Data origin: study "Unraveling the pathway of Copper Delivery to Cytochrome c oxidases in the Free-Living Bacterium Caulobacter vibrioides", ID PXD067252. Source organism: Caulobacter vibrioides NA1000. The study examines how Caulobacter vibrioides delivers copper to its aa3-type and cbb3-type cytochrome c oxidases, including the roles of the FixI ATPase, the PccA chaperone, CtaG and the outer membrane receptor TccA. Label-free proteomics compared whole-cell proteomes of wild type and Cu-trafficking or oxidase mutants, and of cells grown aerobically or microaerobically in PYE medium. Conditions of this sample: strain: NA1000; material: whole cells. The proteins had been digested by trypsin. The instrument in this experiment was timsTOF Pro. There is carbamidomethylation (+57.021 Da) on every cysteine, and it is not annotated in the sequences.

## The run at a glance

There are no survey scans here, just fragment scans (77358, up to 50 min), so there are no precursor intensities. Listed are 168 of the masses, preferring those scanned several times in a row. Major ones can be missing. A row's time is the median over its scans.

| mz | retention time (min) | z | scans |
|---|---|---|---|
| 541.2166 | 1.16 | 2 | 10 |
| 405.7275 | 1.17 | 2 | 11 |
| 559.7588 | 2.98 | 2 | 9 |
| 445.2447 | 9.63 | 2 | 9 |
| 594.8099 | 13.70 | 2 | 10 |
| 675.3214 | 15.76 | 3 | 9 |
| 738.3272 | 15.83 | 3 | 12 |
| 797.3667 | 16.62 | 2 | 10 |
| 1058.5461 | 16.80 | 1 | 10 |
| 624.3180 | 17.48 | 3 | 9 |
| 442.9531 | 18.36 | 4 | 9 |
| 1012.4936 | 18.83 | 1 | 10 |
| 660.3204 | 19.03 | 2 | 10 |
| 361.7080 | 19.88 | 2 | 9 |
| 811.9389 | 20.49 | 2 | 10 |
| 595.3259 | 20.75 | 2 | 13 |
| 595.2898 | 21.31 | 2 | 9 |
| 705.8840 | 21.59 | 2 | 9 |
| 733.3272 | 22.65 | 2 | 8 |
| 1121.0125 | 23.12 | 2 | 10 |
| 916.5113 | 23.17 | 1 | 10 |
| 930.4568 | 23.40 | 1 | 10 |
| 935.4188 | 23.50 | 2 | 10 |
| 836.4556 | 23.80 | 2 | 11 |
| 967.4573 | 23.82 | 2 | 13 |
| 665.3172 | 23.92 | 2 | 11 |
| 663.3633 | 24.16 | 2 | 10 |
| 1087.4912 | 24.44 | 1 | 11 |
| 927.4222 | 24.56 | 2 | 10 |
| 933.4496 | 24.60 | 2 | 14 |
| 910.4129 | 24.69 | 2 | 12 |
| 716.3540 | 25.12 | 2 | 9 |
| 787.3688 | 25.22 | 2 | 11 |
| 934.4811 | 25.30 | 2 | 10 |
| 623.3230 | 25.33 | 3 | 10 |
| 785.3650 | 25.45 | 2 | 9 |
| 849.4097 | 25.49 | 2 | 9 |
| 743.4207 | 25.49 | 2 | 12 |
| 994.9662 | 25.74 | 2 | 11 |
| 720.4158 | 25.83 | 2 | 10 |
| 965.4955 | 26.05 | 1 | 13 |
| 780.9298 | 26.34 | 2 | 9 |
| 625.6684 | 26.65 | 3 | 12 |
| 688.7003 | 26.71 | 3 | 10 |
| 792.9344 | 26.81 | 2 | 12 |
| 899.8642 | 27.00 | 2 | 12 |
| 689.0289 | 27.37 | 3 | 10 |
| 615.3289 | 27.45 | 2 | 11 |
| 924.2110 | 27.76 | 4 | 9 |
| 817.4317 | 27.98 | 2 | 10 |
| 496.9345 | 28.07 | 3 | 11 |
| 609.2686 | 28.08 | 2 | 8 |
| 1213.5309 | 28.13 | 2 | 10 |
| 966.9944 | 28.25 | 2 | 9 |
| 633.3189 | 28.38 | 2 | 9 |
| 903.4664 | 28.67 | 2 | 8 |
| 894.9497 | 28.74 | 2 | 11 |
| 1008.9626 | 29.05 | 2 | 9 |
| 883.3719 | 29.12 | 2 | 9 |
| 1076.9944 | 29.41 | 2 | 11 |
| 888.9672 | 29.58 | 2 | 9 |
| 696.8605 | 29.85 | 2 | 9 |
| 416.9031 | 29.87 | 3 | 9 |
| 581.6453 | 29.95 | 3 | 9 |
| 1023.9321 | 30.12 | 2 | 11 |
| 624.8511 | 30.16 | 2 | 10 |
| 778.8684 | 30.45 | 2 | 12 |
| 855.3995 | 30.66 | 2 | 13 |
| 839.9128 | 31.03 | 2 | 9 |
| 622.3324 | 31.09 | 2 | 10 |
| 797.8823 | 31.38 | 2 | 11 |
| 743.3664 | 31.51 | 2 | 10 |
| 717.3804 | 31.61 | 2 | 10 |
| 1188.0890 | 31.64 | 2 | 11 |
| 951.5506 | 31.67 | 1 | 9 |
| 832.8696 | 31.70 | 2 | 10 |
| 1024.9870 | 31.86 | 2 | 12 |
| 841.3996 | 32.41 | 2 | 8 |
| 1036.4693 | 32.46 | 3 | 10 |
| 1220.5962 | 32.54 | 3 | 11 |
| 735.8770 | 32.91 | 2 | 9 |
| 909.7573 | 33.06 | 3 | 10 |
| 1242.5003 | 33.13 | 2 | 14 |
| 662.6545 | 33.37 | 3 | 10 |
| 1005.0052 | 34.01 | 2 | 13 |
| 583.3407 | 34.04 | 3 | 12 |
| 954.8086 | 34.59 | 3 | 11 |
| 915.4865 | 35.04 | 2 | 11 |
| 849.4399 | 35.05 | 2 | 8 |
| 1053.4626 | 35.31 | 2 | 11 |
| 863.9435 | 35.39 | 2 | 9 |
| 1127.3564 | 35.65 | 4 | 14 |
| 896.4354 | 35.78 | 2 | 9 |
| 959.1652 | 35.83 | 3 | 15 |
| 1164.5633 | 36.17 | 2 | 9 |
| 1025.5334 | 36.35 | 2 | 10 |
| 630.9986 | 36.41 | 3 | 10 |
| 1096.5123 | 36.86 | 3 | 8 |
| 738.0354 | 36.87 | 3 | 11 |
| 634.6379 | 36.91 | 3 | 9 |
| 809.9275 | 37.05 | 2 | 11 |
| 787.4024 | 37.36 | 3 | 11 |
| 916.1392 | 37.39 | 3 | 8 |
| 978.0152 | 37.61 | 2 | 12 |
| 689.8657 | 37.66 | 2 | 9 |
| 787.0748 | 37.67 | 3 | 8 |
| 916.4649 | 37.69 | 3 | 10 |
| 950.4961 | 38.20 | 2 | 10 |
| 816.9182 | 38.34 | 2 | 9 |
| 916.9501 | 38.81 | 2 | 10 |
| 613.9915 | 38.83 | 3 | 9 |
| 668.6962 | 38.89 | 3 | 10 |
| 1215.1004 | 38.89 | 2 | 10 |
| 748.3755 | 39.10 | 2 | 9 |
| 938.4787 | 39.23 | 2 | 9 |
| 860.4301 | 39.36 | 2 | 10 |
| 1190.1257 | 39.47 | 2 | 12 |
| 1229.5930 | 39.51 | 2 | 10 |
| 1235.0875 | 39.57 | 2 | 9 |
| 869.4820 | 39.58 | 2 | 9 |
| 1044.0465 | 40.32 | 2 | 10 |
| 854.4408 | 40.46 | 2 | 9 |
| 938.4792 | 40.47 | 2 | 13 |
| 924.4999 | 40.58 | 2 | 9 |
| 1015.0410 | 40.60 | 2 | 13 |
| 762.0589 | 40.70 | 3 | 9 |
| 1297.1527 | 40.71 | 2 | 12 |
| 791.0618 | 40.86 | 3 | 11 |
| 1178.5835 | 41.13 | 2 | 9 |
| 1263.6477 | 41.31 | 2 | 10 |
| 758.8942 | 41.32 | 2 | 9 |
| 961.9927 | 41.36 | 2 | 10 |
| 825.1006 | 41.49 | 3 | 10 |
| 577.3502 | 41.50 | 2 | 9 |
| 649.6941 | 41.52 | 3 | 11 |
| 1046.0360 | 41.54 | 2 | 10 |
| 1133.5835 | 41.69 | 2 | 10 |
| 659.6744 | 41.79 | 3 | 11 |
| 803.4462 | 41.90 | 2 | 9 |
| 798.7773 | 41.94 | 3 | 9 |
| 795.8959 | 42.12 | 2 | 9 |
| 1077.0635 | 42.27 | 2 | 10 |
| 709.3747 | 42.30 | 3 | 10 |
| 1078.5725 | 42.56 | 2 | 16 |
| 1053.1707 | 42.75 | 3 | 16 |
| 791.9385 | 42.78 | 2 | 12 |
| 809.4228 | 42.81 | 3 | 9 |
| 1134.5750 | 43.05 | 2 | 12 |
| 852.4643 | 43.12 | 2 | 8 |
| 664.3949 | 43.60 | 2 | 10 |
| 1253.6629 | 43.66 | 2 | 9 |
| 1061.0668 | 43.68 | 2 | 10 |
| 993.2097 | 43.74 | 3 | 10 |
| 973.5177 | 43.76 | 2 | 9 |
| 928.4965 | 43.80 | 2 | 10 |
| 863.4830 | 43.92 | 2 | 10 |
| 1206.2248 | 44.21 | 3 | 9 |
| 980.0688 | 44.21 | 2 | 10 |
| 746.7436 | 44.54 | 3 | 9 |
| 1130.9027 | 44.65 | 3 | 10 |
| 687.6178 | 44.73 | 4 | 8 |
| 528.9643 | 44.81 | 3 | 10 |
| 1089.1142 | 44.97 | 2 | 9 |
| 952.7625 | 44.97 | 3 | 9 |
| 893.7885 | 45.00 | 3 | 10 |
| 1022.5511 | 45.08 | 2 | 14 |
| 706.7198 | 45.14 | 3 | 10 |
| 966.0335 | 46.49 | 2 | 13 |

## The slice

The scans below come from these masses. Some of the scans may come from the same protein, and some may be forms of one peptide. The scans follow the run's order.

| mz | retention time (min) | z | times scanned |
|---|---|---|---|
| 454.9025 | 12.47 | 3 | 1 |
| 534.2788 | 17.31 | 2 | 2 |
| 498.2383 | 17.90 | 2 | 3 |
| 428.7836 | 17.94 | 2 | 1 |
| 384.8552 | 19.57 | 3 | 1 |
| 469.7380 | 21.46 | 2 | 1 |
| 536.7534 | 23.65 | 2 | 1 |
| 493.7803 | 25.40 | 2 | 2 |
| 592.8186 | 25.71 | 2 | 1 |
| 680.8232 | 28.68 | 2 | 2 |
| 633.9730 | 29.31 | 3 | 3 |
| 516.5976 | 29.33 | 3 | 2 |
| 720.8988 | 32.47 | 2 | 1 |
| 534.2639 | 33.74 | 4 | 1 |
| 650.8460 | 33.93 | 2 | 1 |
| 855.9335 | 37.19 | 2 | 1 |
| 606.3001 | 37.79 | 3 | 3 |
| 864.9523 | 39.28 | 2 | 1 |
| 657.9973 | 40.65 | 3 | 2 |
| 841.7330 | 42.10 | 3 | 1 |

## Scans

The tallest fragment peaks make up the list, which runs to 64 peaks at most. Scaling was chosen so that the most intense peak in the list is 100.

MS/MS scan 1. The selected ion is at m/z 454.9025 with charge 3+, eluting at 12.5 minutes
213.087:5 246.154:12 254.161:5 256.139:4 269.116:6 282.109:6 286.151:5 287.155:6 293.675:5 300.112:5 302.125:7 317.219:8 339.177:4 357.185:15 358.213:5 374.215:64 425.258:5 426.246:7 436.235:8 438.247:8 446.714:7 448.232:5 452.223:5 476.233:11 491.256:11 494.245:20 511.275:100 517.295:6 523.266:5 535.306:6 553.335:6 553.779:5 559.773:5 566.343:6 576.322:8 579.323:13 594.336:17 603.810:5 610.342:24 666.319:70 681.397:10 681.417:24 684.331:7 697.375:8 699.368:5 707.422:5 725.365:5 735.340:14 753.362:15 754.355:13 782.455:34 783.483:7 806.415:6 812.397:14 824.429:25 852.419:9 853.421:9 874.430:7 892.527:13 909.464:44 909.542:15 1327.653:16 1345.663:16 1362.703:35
Proposed peptides:
1. ERPAPDSVHQAR | 0.99
From: Triphosphate tunnel metalloenzyme family protein (CCNA_03637, A0A0H3CDM4)
Assigned peaks: 246.154 [y2+] | 374.215 [y3+] | 511.275 [y4+] | 256.139 [y4++] | 610.342 [y5+] | 697.375 [y6+] | 812.397 [y7+] | 909.464 [y8+] | 286.151 [b2+] | 666.319 [b6+] | 753.362 [b7+] | 852.419 [b8+] | 357.185 [y3-NH3+] | 494.245 [y4-NH3+] | 446.714 [y8-NH3++] | 436.235 [b4-H2O+] | 735.340 [b7-H2O+] | 824.429 [a8+] | 213.087 [internal PD] | 254.161 [internal RP] | 452.223 [internal SVHQ] | 853.421 [b8+ isotope]
Probably mixed in: KTGAVHIGK/2 at m/z 455.78, with 317.219 [y3+] | 594.336 [b6+] | 707.422 [b7+] | 782.455 [y8+]

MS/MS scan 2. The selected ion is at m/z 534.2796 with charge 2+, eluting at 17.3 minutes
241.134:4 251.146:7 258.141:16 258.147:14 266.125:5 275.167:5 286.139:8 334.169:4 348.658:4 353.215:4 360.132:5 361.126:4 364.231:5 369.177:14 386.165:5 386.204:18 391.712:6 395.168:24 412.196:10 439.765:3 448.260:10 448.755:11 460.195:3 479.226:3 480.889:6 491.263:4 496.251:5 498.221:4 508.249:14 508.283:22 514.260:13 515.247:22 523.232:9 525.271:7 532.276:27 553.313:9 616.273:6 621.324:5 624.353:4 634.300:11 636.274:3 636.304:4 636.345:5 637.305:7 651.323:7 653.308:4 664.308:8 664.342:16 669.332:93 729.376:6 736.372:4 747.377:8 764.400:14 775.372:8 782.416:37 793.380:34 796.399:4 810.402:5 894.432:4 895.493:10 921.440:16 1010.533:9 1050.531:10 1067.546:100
Proposed peptides:
1. GDLLHQEQK | 0.99
From: HAD superfamily hydrolase (CCNA_02908, A0A0H3CAA1)
Assigned peaks: 275.167 [y2+] | 532.276 [y4+] | 669.332 [y5+] | 782.416 [y6+] | 391.712 [y6++] | 895.493 [y7+] | 448.260 [y7++] | 1010.533 [y8+] | 286.139 [b3+] | 664.342 [b6+] | 793.380 [b7+] | 921.440 [b8+] | 386.204 [y3-H2O+] | 514.260 [y4-H2O+] | 515.247 [y4-NH3+] | 651.323 [y5-H2O+] | 764.400 [y6-H2O+] | 775.372 [b7-H2O+] | 258.147 [a3+] | 636.345 [a6+] | 525.271 [precursor-H2O++] | 1067.546 [precursor+] | 266.125 [internal HQ] | 386.165 [internal QEQ] | 395.168 [internal HQE] | 508.249 [internal LHQE]

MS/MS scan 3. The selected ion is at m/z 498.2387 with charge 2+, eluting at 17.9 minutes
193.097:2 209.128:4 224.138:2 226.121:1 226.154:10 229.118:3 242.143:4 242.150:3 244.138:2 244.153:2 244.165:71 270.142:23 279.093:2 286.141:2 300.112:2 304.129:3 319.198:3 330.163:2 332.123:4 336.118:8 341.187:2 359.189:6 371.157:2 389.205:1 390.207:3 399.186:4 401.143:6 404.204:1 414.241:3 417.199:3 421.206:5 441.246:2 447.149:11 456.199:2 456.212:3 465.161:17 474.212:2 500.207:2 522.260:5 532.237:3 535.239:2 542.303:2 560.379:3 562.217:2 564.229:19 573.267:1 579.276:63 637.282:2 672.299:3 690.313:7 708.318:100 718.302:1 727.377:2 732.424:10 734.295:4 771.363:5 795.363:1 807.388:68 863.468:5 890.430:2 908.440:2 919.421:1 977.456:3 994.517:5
Proposed peptides:
1. STVEGYDPK | 0.99
From: NADH-quinone oxidoreductase subunit B (nuoB, B8GWV5)
Assigned peaks: 244.165 [y2+] | 359.189 [y3+] | 522.260 [y4+] | 579.276 [y5+] | 708.318 [y6+] | 807.388 [y7+] | 404.204 [y7++] | 908.440 [y8+] | 417.199 [b4+] | 474.212 [b5+] | 637.282 [b6+] | 226.154 [y2-H2O+] | 341.187 [y3-H2O+] | 690.313 [y6-H2O+] | 890.430 [y8-H2O+] | 270.142 [b3-H2O+] | 399.186 [b4-H2O+] | 456.212 [b5-H2O+] | 734.295 [b7-H2O+] | 389.205 [a4+] | 229.118 [internal VE] | 286.141 [internal VEG] | 330.163 [internal TVE] | 336.118 [internal GYD] | 465.161 [internal EGYD]

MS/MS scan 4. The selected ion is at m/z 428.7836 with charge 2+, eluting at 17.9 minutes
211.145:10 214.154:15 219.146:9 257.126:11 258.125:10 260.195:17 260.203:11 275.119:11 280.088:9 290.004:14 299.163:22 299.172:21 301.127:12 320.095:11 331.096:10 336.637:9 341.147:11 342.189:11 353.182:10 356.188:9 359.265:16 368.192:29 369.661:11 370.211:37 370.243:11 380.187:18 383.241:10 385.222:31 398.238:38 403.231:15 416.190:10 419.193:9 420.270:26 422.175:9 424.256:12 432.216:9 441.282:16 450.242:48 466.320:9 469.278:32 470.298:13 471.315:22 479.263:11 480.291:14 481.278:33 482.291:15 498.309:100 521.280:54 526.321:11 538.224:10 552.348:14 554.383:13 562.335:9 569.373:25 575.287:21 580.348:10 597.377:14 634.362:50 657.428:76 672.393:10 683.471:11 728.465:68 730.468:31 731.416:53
Proposed peptides:
1. KAGQIVLK | 0.98
From: FtsZ-localized protein C (fzlC, A0A0H3C3S1)
Assigned peaks: 260.195 [y2+] | 359.265 [y3+] | 657.428 [y6+] | 728.465 [y7+] | 385.222 [b4+] | 498.309 [b5+] | 597.377 [b6+] | 368.192 [b4-NH3+] | 480.291 [b5-H2O+] | 481.278 [b5-NH3+] | 580.348 [b6-NH3+] | 569.373 [a6+] | 420.270 [precursor-NH3++] | 257.126 [internal AGQ] | 299.172 [internal GQI] | 370.211 [internal AGQI] | 398.238 [internal GQIV]

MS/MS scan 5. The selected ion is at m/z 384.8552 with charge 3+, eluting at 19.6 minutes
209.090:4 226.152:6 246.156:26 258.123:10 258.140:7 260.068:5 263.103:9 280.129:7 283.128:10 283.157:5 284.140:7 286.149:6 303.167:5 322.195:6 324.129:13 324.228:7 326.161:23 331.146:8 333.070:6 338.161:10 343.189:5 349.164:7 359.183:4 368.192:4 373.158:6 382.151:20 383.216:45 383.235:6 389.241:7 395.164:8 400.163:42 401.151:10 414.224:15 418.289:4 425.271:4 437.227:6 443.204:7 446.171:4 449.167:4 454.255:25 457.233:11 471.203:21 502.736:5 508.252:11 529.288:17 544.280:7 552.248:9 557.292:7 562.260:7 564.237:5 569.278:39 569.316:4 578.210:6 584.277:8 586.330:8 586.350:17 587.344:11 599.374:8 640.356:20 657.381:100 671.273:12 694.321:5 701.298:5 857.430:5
Proposed peptides:
1. HFDALDAHAR | 0.99
From: Triphosphate tunnel metalloenzyme family protein (CCNA_03637, A0A0H3CDM4)
Assigned peaks: 246.156 [y2+] | 383.216 [y3+] | 454.255 [y4+] | 569.278 [y5+] | 508.252 [y9++] | 400.163 [b3+] | 471.203 [b4+] | 584.277 [b5+] | 437.227 [y4-NH3+] | 552.248 [y5-NH3+] | 382.151 [b3-H2O+] | 443.204 [a4+] | 324.129 [internal DAH]

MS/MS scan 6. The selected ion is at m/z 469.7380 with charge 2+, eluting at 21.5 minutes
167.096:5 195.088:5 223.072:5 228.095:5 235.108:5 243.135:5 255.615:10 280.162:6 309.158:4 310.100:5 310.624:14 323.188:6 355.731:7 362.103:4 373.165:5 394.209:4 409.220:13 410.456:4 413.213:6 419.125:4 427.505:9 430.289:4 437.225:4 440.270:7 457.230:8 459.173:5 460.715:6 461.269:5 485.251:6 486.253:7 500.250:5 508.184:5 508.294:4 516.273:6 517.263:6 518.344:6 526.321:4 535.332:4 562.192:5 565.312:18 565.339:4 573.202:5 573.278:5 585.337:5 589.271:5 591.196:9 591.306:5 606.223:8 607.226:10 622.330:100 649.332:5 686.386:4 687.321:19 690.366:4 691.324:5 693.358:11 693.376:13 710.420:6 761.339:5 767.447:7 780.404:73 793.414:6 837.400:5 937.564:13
Proposed peptides:
1. SASAGGVFSR | 0.99
From: Triphosphate tunnel metalloenzyme family protein (CCNA_03637, A0A0H3CDM4)
Assigned peaks: 409.220 [y3+] | 508.294 [y4+] | 565.312 [y5+] | 622.330 [y6+] | 693.376 [y7+] | 780.404 [y8+] | 228.095 [b3-H2O+]

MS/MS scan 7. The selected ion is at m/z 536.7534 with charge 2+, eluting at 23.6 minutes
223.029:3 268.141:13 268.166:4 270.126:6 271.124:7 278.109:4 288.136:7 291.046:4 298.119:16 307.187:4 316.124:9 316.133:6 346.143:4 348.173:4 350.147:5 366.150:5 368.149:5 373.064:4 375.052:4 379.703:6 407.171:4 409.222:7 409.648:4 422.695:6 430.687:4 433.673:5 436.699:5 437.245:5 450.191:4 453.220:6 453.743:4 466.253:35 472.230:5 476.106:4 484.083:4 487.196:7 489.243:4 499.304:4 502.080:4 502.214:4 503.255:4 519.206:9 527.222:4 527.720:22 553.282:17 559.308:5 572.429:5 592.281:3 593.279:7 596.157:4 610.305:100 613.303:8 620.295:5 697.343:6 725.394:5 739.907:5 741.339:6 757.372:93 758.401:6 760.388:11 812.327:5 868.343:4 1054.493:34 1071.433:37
Proposed peptides:
1. EWFGSGPHR | 0.99
From: FtsZ-localized protein C (fzlC, A0A0H3C3S1)
Assigned peaks: 466.253 [y4+] | 553.282 [y5+] | 610.305 [y6+] | 757.372 [y7+] | 472.230 [y8++] | 316.133 [b2+] | 268.141 [y5-H2O++] | 593.279 [y6-NH3+] | 298.119 [b2-H2O+] | 502.214 [b4-H2O+] | 288.136 [a2+]

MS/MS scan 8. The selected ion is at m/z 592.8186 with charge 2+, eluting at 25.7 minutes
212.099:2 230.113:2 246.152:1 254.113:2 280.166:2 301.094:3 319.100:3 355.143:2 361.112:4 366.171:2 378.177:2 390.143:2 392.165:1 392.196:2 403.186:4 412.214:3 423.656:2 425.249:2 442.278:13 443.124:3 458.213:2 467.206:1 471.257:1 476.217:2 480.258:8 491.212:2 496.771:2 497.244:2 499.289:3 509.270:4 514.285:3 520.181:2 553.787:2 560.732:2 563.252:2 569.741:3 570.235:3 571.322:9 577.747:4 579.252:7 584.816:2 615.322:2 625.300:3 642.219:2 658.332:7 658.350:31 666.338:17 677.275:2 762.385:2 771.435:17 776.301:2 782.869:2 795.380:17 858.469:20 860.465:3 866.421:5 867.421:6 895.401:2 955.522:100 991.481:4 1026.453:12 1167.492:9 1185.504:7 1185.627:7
Proposed peptides:
1. TGAPSLSEPVAR | 0.99
From: Conserved hypothetical membrane protein (CCNA_03532, A0A0H3CDJ6)
Assigned peaks: 442.278 [y4+] | 571.322 [y5+] | 658.350 [y6+] | 771.435 [y7+] | 858.469 [y8+] | 955.522 [y9+] | 230.113 [b3+] | 425.249 [y4-NH3+] | 509.270 [b6-H2O+]
Probably mixed in: ASCAEWAYAR/2 at m/z 592.76, with 390.143 [b4+] | 480.258 [y4+] | 666.338 [y5+] | 776.301 [b7+] | 795.380 [y6+] | 866.421 [y7+] | 1026.453 [y8+]

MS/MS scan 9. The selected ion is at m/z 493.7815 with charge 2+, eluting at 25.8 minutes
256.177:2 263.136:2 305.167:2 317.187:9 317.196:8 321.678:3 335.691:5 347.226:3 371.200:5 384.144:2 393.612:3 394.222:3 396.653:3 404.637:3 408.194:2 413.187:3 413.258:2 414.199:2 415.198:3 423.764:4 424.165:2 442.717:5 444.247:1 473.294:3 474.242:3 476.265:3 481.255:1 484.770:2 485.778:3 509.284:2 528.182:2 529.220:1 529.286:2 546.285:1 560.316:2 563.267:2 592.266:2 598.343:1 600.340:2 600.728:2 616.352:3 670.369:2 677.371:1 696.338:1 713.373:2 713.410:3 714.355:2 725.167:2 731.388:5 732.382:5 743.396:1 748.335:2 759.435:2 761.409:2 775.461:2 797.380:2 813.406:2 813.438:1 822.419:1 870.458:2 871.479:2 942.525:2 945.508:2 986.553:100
Proposed peptides:
1. VRDWLAAR | 0.90
From: Cobalt-zinc-cadmium resistance protein czcD (czcD, A0A0H3C394)
Assigned peaks: 317.196 [y3+] | 616.352 [y5+] | 731.388 [y6+] | 444.247 [y7++] | 256.177 [b2+] | 371.200 [b3+] | 670.369 [b5+] | 335.691 [b5++] | 413.258 [y4-NH3+] | 713.373 [y6-H2O+] | 714.355 [y6-NH3+] | 870.458 [y7-NH3+] | 484.770 [precursor-H2O++] | 986.553 [precursor+]

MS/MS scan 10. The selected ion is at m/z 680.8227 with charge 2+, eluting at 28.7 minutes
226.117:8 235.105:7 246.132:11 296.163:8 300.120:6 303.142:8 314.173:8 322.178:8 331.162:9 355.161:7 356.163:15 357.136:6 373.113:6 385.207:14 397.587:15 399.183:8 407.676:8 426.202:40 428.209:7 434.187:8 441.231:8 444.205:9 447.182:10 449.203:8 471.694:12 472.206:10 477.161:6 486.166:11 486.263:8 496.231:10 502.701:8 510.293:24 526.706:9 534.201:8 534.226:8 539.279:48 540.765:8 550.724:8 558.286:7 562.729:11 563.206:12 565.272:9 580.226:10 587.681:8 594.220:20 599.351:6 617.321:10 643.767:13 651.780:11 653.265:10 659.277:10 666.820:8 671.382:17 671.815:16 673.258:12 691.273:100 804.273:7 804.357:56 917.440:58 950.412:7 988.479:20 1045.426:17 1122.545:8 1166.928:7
Proposed peptides:
1. AATEALLPCDGDK | 0.99
From: Triphosphate tunnel metalloenzyme family protein (CCNA_03637, A0A0H3CDM4)
Assigned peaks: 434.187 [y4+] | 594.220 [y5+] | 691.273 [y6+] | 804.357 [y7+] | 917.440 [y8+] | 988.479 [y9+] | 444.205 [b5+] | 673.258 [y6-H2O+] | 226.117 [b3-H2O+] | 355.161 [b4-H2O+] | 426.202 [b5-H2O+] | 539.279 [b6-H2O+] | 671.815 [precursor-H2O++] | 296.163 [internal EAL-H2O] | 314.173 [internal EAL]

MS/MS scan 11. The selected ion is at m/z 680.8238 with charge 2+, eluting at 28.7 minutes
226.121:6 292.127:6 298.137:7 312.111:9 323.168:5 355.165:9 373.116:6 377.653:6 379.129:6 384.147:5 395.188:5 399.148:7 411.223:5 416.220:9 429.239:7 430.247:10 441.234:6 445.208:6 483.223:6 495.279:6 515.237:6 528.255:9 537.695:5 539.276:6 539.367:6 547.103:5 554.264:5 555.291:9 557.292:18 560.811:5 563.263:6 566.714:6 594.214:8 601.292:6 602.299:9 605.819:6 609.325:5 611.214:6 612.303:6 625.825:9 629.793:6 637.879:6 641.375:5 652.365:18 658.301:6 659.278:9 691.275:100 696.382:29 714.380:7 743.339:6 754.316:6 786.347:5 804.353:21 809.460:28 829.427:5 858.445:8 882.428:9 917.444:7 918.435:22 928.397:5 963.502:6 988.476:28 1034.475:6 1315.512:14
Same precursor as scan 10 and at about the same time. Shared peaks include scan 10's y5+, y6+, y7+, y8+ and y9+.
Proposed peptides:
1. AATEALLPCDGDK | 0.90
From: Triphosphate tunnel metalloenzyme family protein (CCNA_03637, A0A0H3CDM4)
Assigned peaks: 594.214 [y5+] | 691.275 [y6+] | 804.353 [y7+] | 917.444 [y8+] | 988.476 [y9+] | 557.292 [b6+] | 786.347 [y7-H2O+] | 226.121 [b3-H2O+] | 355.165 [b4-H2O+] | 539.276 [b6-H2O+] | 652.365 [b7-H2O+] | 373.116 [internal PCD]

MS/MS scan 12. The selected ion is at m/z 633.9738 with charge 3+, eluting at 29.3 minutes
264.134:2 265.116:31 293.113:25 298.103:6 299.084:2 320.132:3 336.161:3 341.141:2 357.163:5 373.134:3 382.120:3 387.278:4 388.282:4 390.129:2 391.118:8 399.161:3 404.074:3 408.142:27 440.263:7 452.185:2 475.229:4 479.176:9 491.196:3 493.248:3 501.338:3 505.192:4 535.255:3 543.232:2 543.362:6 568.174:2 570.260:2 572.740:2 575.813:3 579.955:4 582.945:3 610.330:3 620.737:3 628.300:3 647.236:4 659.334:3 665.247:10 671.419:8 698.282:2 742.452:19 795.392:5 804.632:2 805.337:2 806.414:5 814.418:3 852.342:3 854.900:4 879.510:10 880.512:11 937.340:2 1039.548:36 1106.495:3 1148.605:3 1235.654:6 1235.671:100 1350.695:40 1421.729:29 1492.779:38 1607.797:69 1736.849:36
Proposed peptides:
1. YEDAADPVCHAQGVVIR | 0.99
From: Quinone oxidoreductase (CCNA_01640, A0A0H3C737)
Assigned peaks: 387.278 [y3+] | 543.362 [y5+] | 671.419 [y6+] | 742.452 [y7+] | 879.510 [y8+] | 440.263 [y8++] | 1039.548 [y9+] | 1235.671 [y11+] | 1350.695 [y12+] | 1421.729 [y13+] | 1492.779 [y14+] | 1607.797 [y15+] | 1736.849 [y16+] | 293.113 [b2+] | 408.142 [b3+] | 479.176 [b4+] | 665.247 [b6+] | 795.392 [y15-H2O++] | 390.129 [b3-H2O+] | 647.236 [b6-H2O+] | 265.116 [a2+] | 628.300 [precursor-NH3+++] | 373.134 [internal DAAD]

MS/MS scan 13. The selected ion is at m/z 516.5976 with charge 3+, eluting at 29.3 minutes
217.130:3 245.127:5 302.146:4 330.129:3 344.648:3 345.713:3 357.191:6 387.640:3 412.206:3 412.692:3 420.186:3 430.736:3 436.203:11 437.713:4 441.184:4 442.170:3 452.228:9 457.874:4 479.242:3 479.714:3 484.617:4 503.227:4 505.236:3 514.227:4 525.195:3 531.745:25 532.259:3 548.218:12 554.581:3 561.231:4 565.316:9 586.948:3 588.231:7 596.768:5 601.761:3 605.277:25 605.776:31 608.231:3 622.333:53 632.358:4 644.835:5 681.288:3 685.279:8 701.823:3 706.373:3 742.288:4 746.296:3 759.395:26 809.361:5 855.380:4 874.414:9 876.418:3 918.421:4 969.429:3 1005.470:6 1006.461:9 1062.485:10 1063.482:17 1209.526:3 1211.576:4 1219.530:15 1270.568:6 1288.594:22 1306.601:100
Proposed peptides:
1. LKPFGMDHGINYR | 0.99
From: Quinone oxidoreductase (CCNA_01640, A0A0H3C737)
Assigned peaks: 452.228 [y3+] | 565.316 [y4+] | 622.333 [y5+] | 759.395 [y6+] | 874.414 [y7+] | 437.713 [y7++] | 1005.470 [y8+] | 503.227 [y8++] | 1062.485 [y9+] | 531.745 [y9++] | 1209.526 [y10+] | 605.277 [y10++] | 1306.601 [y11+] | 436.203 [y11+++] | 596.768 [y10-NH3++] | 1288.594 [y11-H2O+] | 548.218 [internal PFGMD] | 685.279 [internal PFGMDH] | 605.776 [y10++ isotope]

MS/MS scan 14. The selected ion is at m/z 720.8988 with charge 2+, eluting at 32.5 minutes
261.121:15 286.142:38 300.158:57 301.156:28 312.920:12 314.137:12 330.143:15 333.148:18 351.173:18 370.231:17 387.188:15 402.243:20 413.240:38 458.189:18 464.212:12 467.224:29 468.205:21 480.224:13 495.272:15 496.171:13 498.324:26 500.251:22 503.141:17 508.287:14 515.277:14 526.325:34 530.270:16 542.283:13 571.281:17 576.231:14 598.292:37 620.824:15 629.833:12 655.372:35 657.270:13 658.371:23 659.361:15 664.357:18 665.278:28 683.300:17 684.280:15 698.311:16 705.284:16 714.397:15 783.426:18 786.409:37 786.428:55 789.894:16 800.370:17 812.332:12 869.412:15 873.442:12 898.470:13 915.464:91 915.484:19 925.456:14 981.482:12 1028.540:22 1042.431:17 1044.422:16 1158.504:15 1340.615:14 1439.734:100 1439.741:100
Proposed peptides:
1. LADLLEQQQQVR | 0.99
From: General secretion pathway protein F (pulF, A0A0H3C5C1)
Assigned peaks: 402.243 [y3+] | 658.371 [y5+] | 786.428 [y6+] | 915.464 [y7+] | 1028.540 [y8+] | 664.357 [y11++] | 300.158 [b3+] | 413.240 [b4+] | 526.325 [b5+] | 655.372 [b6+] | 783.426 [b7+]

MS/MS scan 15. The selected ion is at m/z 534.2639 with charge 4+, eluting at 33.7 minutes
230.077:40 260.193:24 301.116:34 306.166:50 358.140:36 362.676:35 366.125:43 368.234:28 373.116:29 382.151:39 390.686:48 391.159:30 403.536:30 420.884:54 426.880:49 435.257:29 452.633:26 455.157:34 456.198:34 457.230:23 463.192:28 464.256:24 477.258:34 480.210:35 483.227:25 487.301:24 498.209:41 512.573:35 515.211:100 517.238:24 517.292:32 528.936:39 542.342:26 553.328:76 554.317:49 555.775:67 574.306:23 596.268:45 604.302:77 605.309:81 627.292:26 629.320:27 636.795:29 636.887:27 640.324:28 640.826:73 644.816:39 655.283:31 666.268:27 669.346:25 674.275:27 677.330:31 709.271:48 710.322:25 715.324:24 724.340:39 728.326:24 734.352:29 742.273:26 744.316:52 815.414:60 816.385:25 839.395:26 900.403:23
Proposed peptides:
1. NDAVDVEIAPSAHFDHGLAR | 0.90
From: FtsZ-localized protein C (fzlC, A0A0H3C3S1)
Assigned peaks: 553.328 [y5+] | 815.414 [y7+] | 555.775 [y10++] | 604.302 [y11++] | 426.880 [y12+++] | 230.077 [b2+] | 301.116 [b3+] | 515.211 [b5+] | 596.268 [b6-H2O+] | 457.230 [internal DVEI] | 655.283 [internal PSAHFD]

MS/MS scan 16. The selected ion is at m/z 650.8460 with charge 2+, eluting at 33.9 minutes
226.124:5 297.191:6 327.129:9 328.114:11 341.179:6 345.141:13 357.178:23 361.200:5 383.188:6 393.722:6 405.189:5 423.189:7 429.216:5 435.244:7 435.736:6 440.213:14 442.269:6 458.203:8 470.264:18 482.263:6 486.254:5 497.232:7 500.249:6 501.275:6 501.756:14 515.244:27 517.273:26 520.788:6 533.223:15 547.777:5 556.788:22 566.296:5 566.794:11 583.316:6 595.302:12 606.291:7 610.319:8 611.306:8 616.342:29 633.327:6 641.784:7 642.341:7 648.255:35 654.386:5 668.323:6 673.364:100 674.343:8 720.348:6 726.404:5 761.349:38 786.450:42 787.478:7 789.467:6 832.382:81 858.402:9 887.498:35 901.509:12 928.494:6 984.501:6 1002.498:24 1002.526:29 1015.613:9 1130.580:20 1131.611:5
Proposed peptides:
1. AVQDTLGVLNDR | 0.99
From: Triphosphate tunnel metalloenzyme family protein (CCNA_03637, A0A0H3CDM4)
Assigned peaks: 517.273 [y4+] | 616.342 [y5+] | 673.364 [y6+] | 786.450 [y7+] | 393.722 [y7++] | 887.498 [y8+] | 1002.526 [y9+] | 501.756 [y9++] | 1130.580 [y10+] | 515.244 [b5+] | 500.249 [y4-NH3+] | 435.244 [y8-H2O++] | 435.736 [y8-NH3++] | 984.501 [y9-H2O+] | 556.788 [y10-H2O++] | 497.232 [b5-H2O+] | 610.319 [b6-H2O+] | 611.306 [b6-NH3+] | 668.323 [b7-NH3+] | 642.341 [precursor-NH3++] | 327.129 [internal QDT-H2O] | 345.141 [internal QDT]
Probably mixed in: ADIGIALDGDADR/2 at m/z 651.32, with 357.178 [b4+] | 470.264 [b5+] | 648.255 [y6+] | 654.386 [b7+] | 832.382 [y8+]

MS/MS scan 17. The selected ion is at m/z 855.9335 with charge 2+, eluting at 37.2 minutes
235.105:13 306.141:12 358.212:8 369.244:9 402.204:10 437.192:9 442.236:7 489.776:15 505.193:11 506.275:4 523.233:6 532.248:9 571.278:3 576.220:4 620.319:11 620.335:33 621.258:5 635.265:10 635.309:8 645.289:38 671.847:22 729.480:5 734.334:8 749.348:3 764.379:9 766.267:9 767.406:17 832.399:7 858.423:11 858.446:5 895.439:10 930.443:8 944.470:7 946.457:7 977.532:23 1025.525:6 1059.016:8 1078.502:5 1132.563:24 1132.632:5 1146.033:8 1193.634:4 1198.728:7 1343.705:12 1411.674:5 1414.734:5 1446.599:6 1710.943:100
Proposed peptides:
1. YAAEDLAPLFPNHPR | 0.90
From: Triphosphate tunnel metalloenzyme family protein (CCNA_03637, A0A0H3CDM4)
Assigned peaks: 620.319 [y5+] | 767.406 [y6+] | 977.532 [y8+] | 235.105 [b2+] | 306.141 [b3+] | 734.334 [b7+] | 944.470 [b9+] | 645.289 [b6-H2O+] | 358.212 [internal PLF]

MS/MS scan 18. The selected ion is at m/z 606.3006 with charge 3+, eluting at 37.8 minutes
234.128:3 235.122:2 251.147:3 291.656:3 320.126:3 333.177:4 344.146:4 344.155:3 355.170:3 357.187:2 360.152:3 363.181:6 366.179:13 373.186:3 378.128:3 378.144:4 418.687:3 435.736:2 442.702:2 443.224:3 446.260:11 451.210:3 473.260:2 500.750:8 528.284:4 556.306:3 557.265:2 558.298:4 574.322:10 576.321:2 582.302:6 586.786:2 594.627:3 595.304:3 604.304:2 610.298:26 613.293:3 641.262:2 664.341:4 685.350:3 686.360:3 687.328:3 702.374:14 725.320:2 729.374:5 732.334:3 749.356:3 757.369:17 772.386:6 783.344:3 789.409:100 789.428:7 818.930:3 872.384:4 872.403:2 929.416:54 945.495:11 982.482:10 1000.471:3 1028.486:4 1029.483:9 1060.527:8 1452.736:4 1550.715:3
Proposed peptides:
1. LHDPFFDGVSQQLADK | 0.99
From: NADH-quinone oxidoreductase subunit B (nuoB, B8GWV5)
Assigned peaks: 333.177 [y3+] | 446.260 [y4+] | 574.322 [y5+] | 702.374 [y6+] | 789.409 [y7+] | 945.495 [y9+] | 473.260 [y9++] | 1060.527 [y10+] | 604.304 [y11++] | 251.147 [b2+] | 366.179 [b3+] | 610.298 [b5+] | 757.369 [b6+] | 872.384 [b7+] | 929.416 [b8+] | 1028.486 [b9+] | 556.306 [y5-H2O+] | 685.350 [y6-NH3+] | 772.386 [y7-NH3+] | 435.736 [y8-H2O++] | 595.304 [y11-H2O++] | 613.293 [b11-H2O++] | 582.302 [a5+] | 729.374 [a6+] | 320.126 [internal FDG] | 344.155 [internal SQQ] | 443.224 [internal VSQQ]

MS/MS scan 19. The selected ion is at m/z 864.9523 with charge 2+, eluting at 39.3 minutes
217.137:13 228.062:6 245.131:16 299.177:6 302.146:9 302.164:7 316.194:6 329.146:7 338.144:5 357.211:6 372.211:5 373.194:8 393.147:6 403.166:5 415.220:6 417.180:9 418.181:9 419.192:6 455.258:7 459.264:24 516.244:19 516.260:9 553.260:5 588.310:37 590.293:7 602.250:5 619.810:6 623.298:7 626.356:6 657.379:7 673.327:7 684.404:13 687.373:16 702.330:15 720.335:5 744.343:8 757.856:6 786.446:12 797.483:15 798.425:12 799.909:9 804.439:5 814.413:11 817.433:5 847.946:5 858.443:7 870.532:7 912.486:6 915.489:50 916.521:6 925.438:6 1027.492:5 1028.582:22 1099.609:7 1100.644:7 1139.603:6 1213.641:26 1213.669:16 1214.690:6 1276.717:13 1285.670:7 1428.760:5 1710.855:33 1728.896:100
Proposed peptides:
1. AMVAAGESSGALPAILDR | 0.90
From: General secretion pathway protein F (pulF, A0A0H3C5C1)
Assigned peaks: 684.404 [y6+] | 797.483 [y7+] | 1099.609 [y11+] | 1285.670 [y13+] | 373.194 [b4+] | 1027.492 [b12-H2O+] | 1728.896 [precursor+]

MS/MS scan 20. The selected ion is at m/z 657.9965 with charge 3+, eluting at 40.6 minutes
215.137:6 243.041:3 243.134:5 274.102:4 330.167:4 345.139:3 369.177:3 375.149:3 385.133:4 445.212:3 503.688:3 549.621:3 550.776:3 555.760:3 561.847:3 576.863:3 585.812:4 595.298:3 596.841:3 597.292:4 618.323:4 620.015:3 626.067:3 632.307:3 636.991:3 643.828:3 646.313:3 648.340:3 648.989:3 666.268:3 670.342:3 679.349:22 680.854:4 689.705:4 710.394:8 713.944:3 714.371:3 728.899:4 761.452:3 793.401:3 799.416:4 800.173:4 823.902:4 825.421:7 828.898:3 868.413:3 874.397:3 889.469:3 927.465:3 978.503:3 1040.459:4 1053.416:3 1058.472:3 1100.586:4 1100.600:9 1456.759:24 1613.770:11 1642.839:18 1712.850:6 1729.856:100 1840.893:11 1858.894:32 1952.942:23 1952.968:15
Proposed peptides:
1. LESGEVAADKFDFQFLR | 0.99
From: Conserved hypothetical membrane protein (CCNA_03532, A0A0H3CDJ6)
Assigned peaks: 710.394 [y5+] | 825.421 [y6+] | 1100.586 [y8+] | 643.828 [y10++] | 679.349 [y11++] | 1456.759 [y12+] | 793.401 [y13++] | 1642.839 [y14+] | 1729.856 [y15+] | 1858.894 [y16+] | 243.134 [b2+] | 330.167 [b3+] | 670.342 [y11-H2O++] | 1840.893 [y16-H2O+] | 369.177 [b4-H2O+] | 597.292 [b6-H2O+] | 215.137 [a2+] | 274.102 [internal ESG]

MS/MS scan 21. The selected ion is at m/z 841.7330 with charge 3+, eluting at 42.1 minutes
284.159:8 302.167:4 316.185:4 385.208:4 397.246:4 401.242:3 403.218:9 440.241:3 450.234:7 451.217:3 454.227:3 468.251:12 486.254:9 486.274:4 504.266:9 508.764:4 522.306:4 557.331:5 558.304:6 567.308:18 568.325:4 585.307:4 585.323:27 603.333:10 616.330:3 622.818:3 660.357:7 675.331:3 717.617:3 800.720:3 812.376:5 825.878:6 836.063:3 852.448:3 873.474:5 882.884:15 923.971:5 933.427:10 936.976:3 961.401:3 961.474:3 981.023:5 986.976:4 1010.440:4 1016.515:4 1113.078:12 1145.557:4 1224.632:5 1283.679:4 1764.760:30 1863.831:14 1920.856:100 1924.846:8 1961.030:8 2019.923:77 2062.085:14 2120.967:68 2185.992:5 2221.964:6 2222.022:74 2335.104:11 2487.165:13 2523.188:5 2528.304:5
Proposed peptides:
1. STITTVGVDADDTLWHCESLFR | 0.90
From: HAD superfamily hydrolase (CCNA_02908, A0A0H3CAA1)
Assigned peaks: 522.306 [y4+] | 1764.760 [y14+] | 882.884 [y14++] | 1863.831 [y15+] | 1920.856 [y16+] | 2019.923 [y17+] | 2120.967 [y18+] | 2222.022 [y19+] | 2335.104 [y20+] | 302.167 [b3+] | 403.218 [b4+] | 504.266 [b5+] | 603.333 [b6+] | 660.357 [b7+] | 284.159 [b3-H2O+] | 385.208 [b4-H2O+] | 486.254 [b5-H2O+] | 585.323 [b6-H2O+] | 836.063 [precursor-NH3+++] | 2523.188 [precursor+] | 316.185 [internal TIT]

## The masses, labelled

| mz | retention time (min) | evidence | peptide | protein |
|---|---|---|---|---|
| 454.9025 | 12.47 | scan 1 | ERPAPDSVHQAR | Triphosphate tunnel metalloenzyme family protein (A0A0H3CDM4) |
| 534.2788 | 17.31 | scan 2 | GDLLHQEQK | HAD superfamily hydrolase (A0A0H3CAA1) |
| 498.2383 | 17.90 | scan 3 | STVEGYDPK | nuoB |
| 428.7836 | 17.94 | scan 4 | KAGQIVLK | fzlC |
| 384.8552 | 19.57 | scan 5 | HFDALDAHAR | Triphosphate tunnel metalloenzyme family protein (A0A0H3CDM4) |
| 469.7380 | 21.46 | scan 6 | SASAGGVFSR | Triphosphate tunnel metalloenzyme family protein (A0A0H3CDM4) |
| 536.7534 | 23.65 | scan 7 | EWFGSGPHR | fzlC |
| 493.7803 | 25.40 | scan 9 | VRDWLAAR | czcD |
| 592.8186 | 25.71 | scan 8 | TGAPSLSEPVAR | Conserved hypothetical membrane protein (A0A0H3CDJ6) |
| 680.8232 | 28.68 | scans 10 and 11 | AATEALLPCDGDK | Triphosphate tunnel metalloenzyme family protein (A0A0H3CDM4) |
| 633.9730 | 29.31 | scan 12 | YEDAADPVCHAQGVVIR | Quinone oxidoreductase (A0A0H3C737) |
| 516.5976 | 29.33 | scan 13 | LKPFGMDHGINYR | Quinone oxidoreductase (A0A0H3C737) |
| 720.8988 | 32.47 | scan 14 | LADLLEQQQQVR | pulF |
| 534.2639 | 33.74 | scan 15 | NDAVDVEIAPSAHFDHGLAR | fzlC |
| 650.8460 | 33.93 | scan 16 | AVQDTLGVLNDR | Triphosphate tunnel metalloenzyme family protein (A0A0H3CDM4) |
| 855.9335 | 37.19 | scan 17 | YAAEDLAPLFPNHPR | Triphosphate tunnel metalloenzyme family protein (A0A0H3CDM4) |
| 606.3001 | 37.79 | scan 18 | LHDPFFDGVSQQLADK | nuoB |
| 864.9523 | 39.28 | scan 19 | AMVAAGESSGALPAILDR | pulF |
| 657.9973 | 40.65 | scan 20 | LESGEVAADKFDFQFLR | Conserved hypothetical membrane protein (A0A0H3CDJ6) |
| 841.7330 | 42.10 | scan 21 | STITTVGVDADDTLWHCESLFR | HAD superfamily hydrolase (A0A0H3CAA1) |

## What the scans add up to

- Scans 1, 5, 6, 10, 11, 16 and 17: 6 peptides of Triphosphate tunnel metalloenzyme family protein (CCNA_03637, A0A0H3CDM4). These scans cover residues 84-93, 252-263, 401-410, 422-436, 447-458 and 478-490 of its 509 residues.
- Scans 2 and 21: 2 peptides of HAD superfamily hydrolase (CCNA_02908, A0A0H3CAA1). These scans cover residues 2-23 and 125-133 of its 237 residues.
- Scans 3 and 18: 2 peptides of NADH-quinone oxidoreductase subunit B (nuoB, B8GWV5). These scans cover residues 27-51 of its 200 residues.
- Scans 4, 7 and 15: 3 peptides of FtsZ-localized protein C (fzlC, A0A0H3C3S1). These scans cover residues 36-44 and 529-556 of its 576 residues.
- Scans 8 and 20: 2 peptides of Conserved hypothetical membrane protein (CCNA_03532, A0A0H3CDJ6). These scans cover residues 390-406 and 543-554 of its 582 residues.
- Scans 12 and 13: 2 peptides of Quinone oxidoreductase (CCNA_01640, A0A0H3C737). These scans cover residues 17-33 and 178-190 of its 320 residues.
- Scans 14 and 19: 2 peptides of General secretion pathway protein F (pulF, A0A0H3C5C1). These scans cover residues 132-161 of its 403 residues.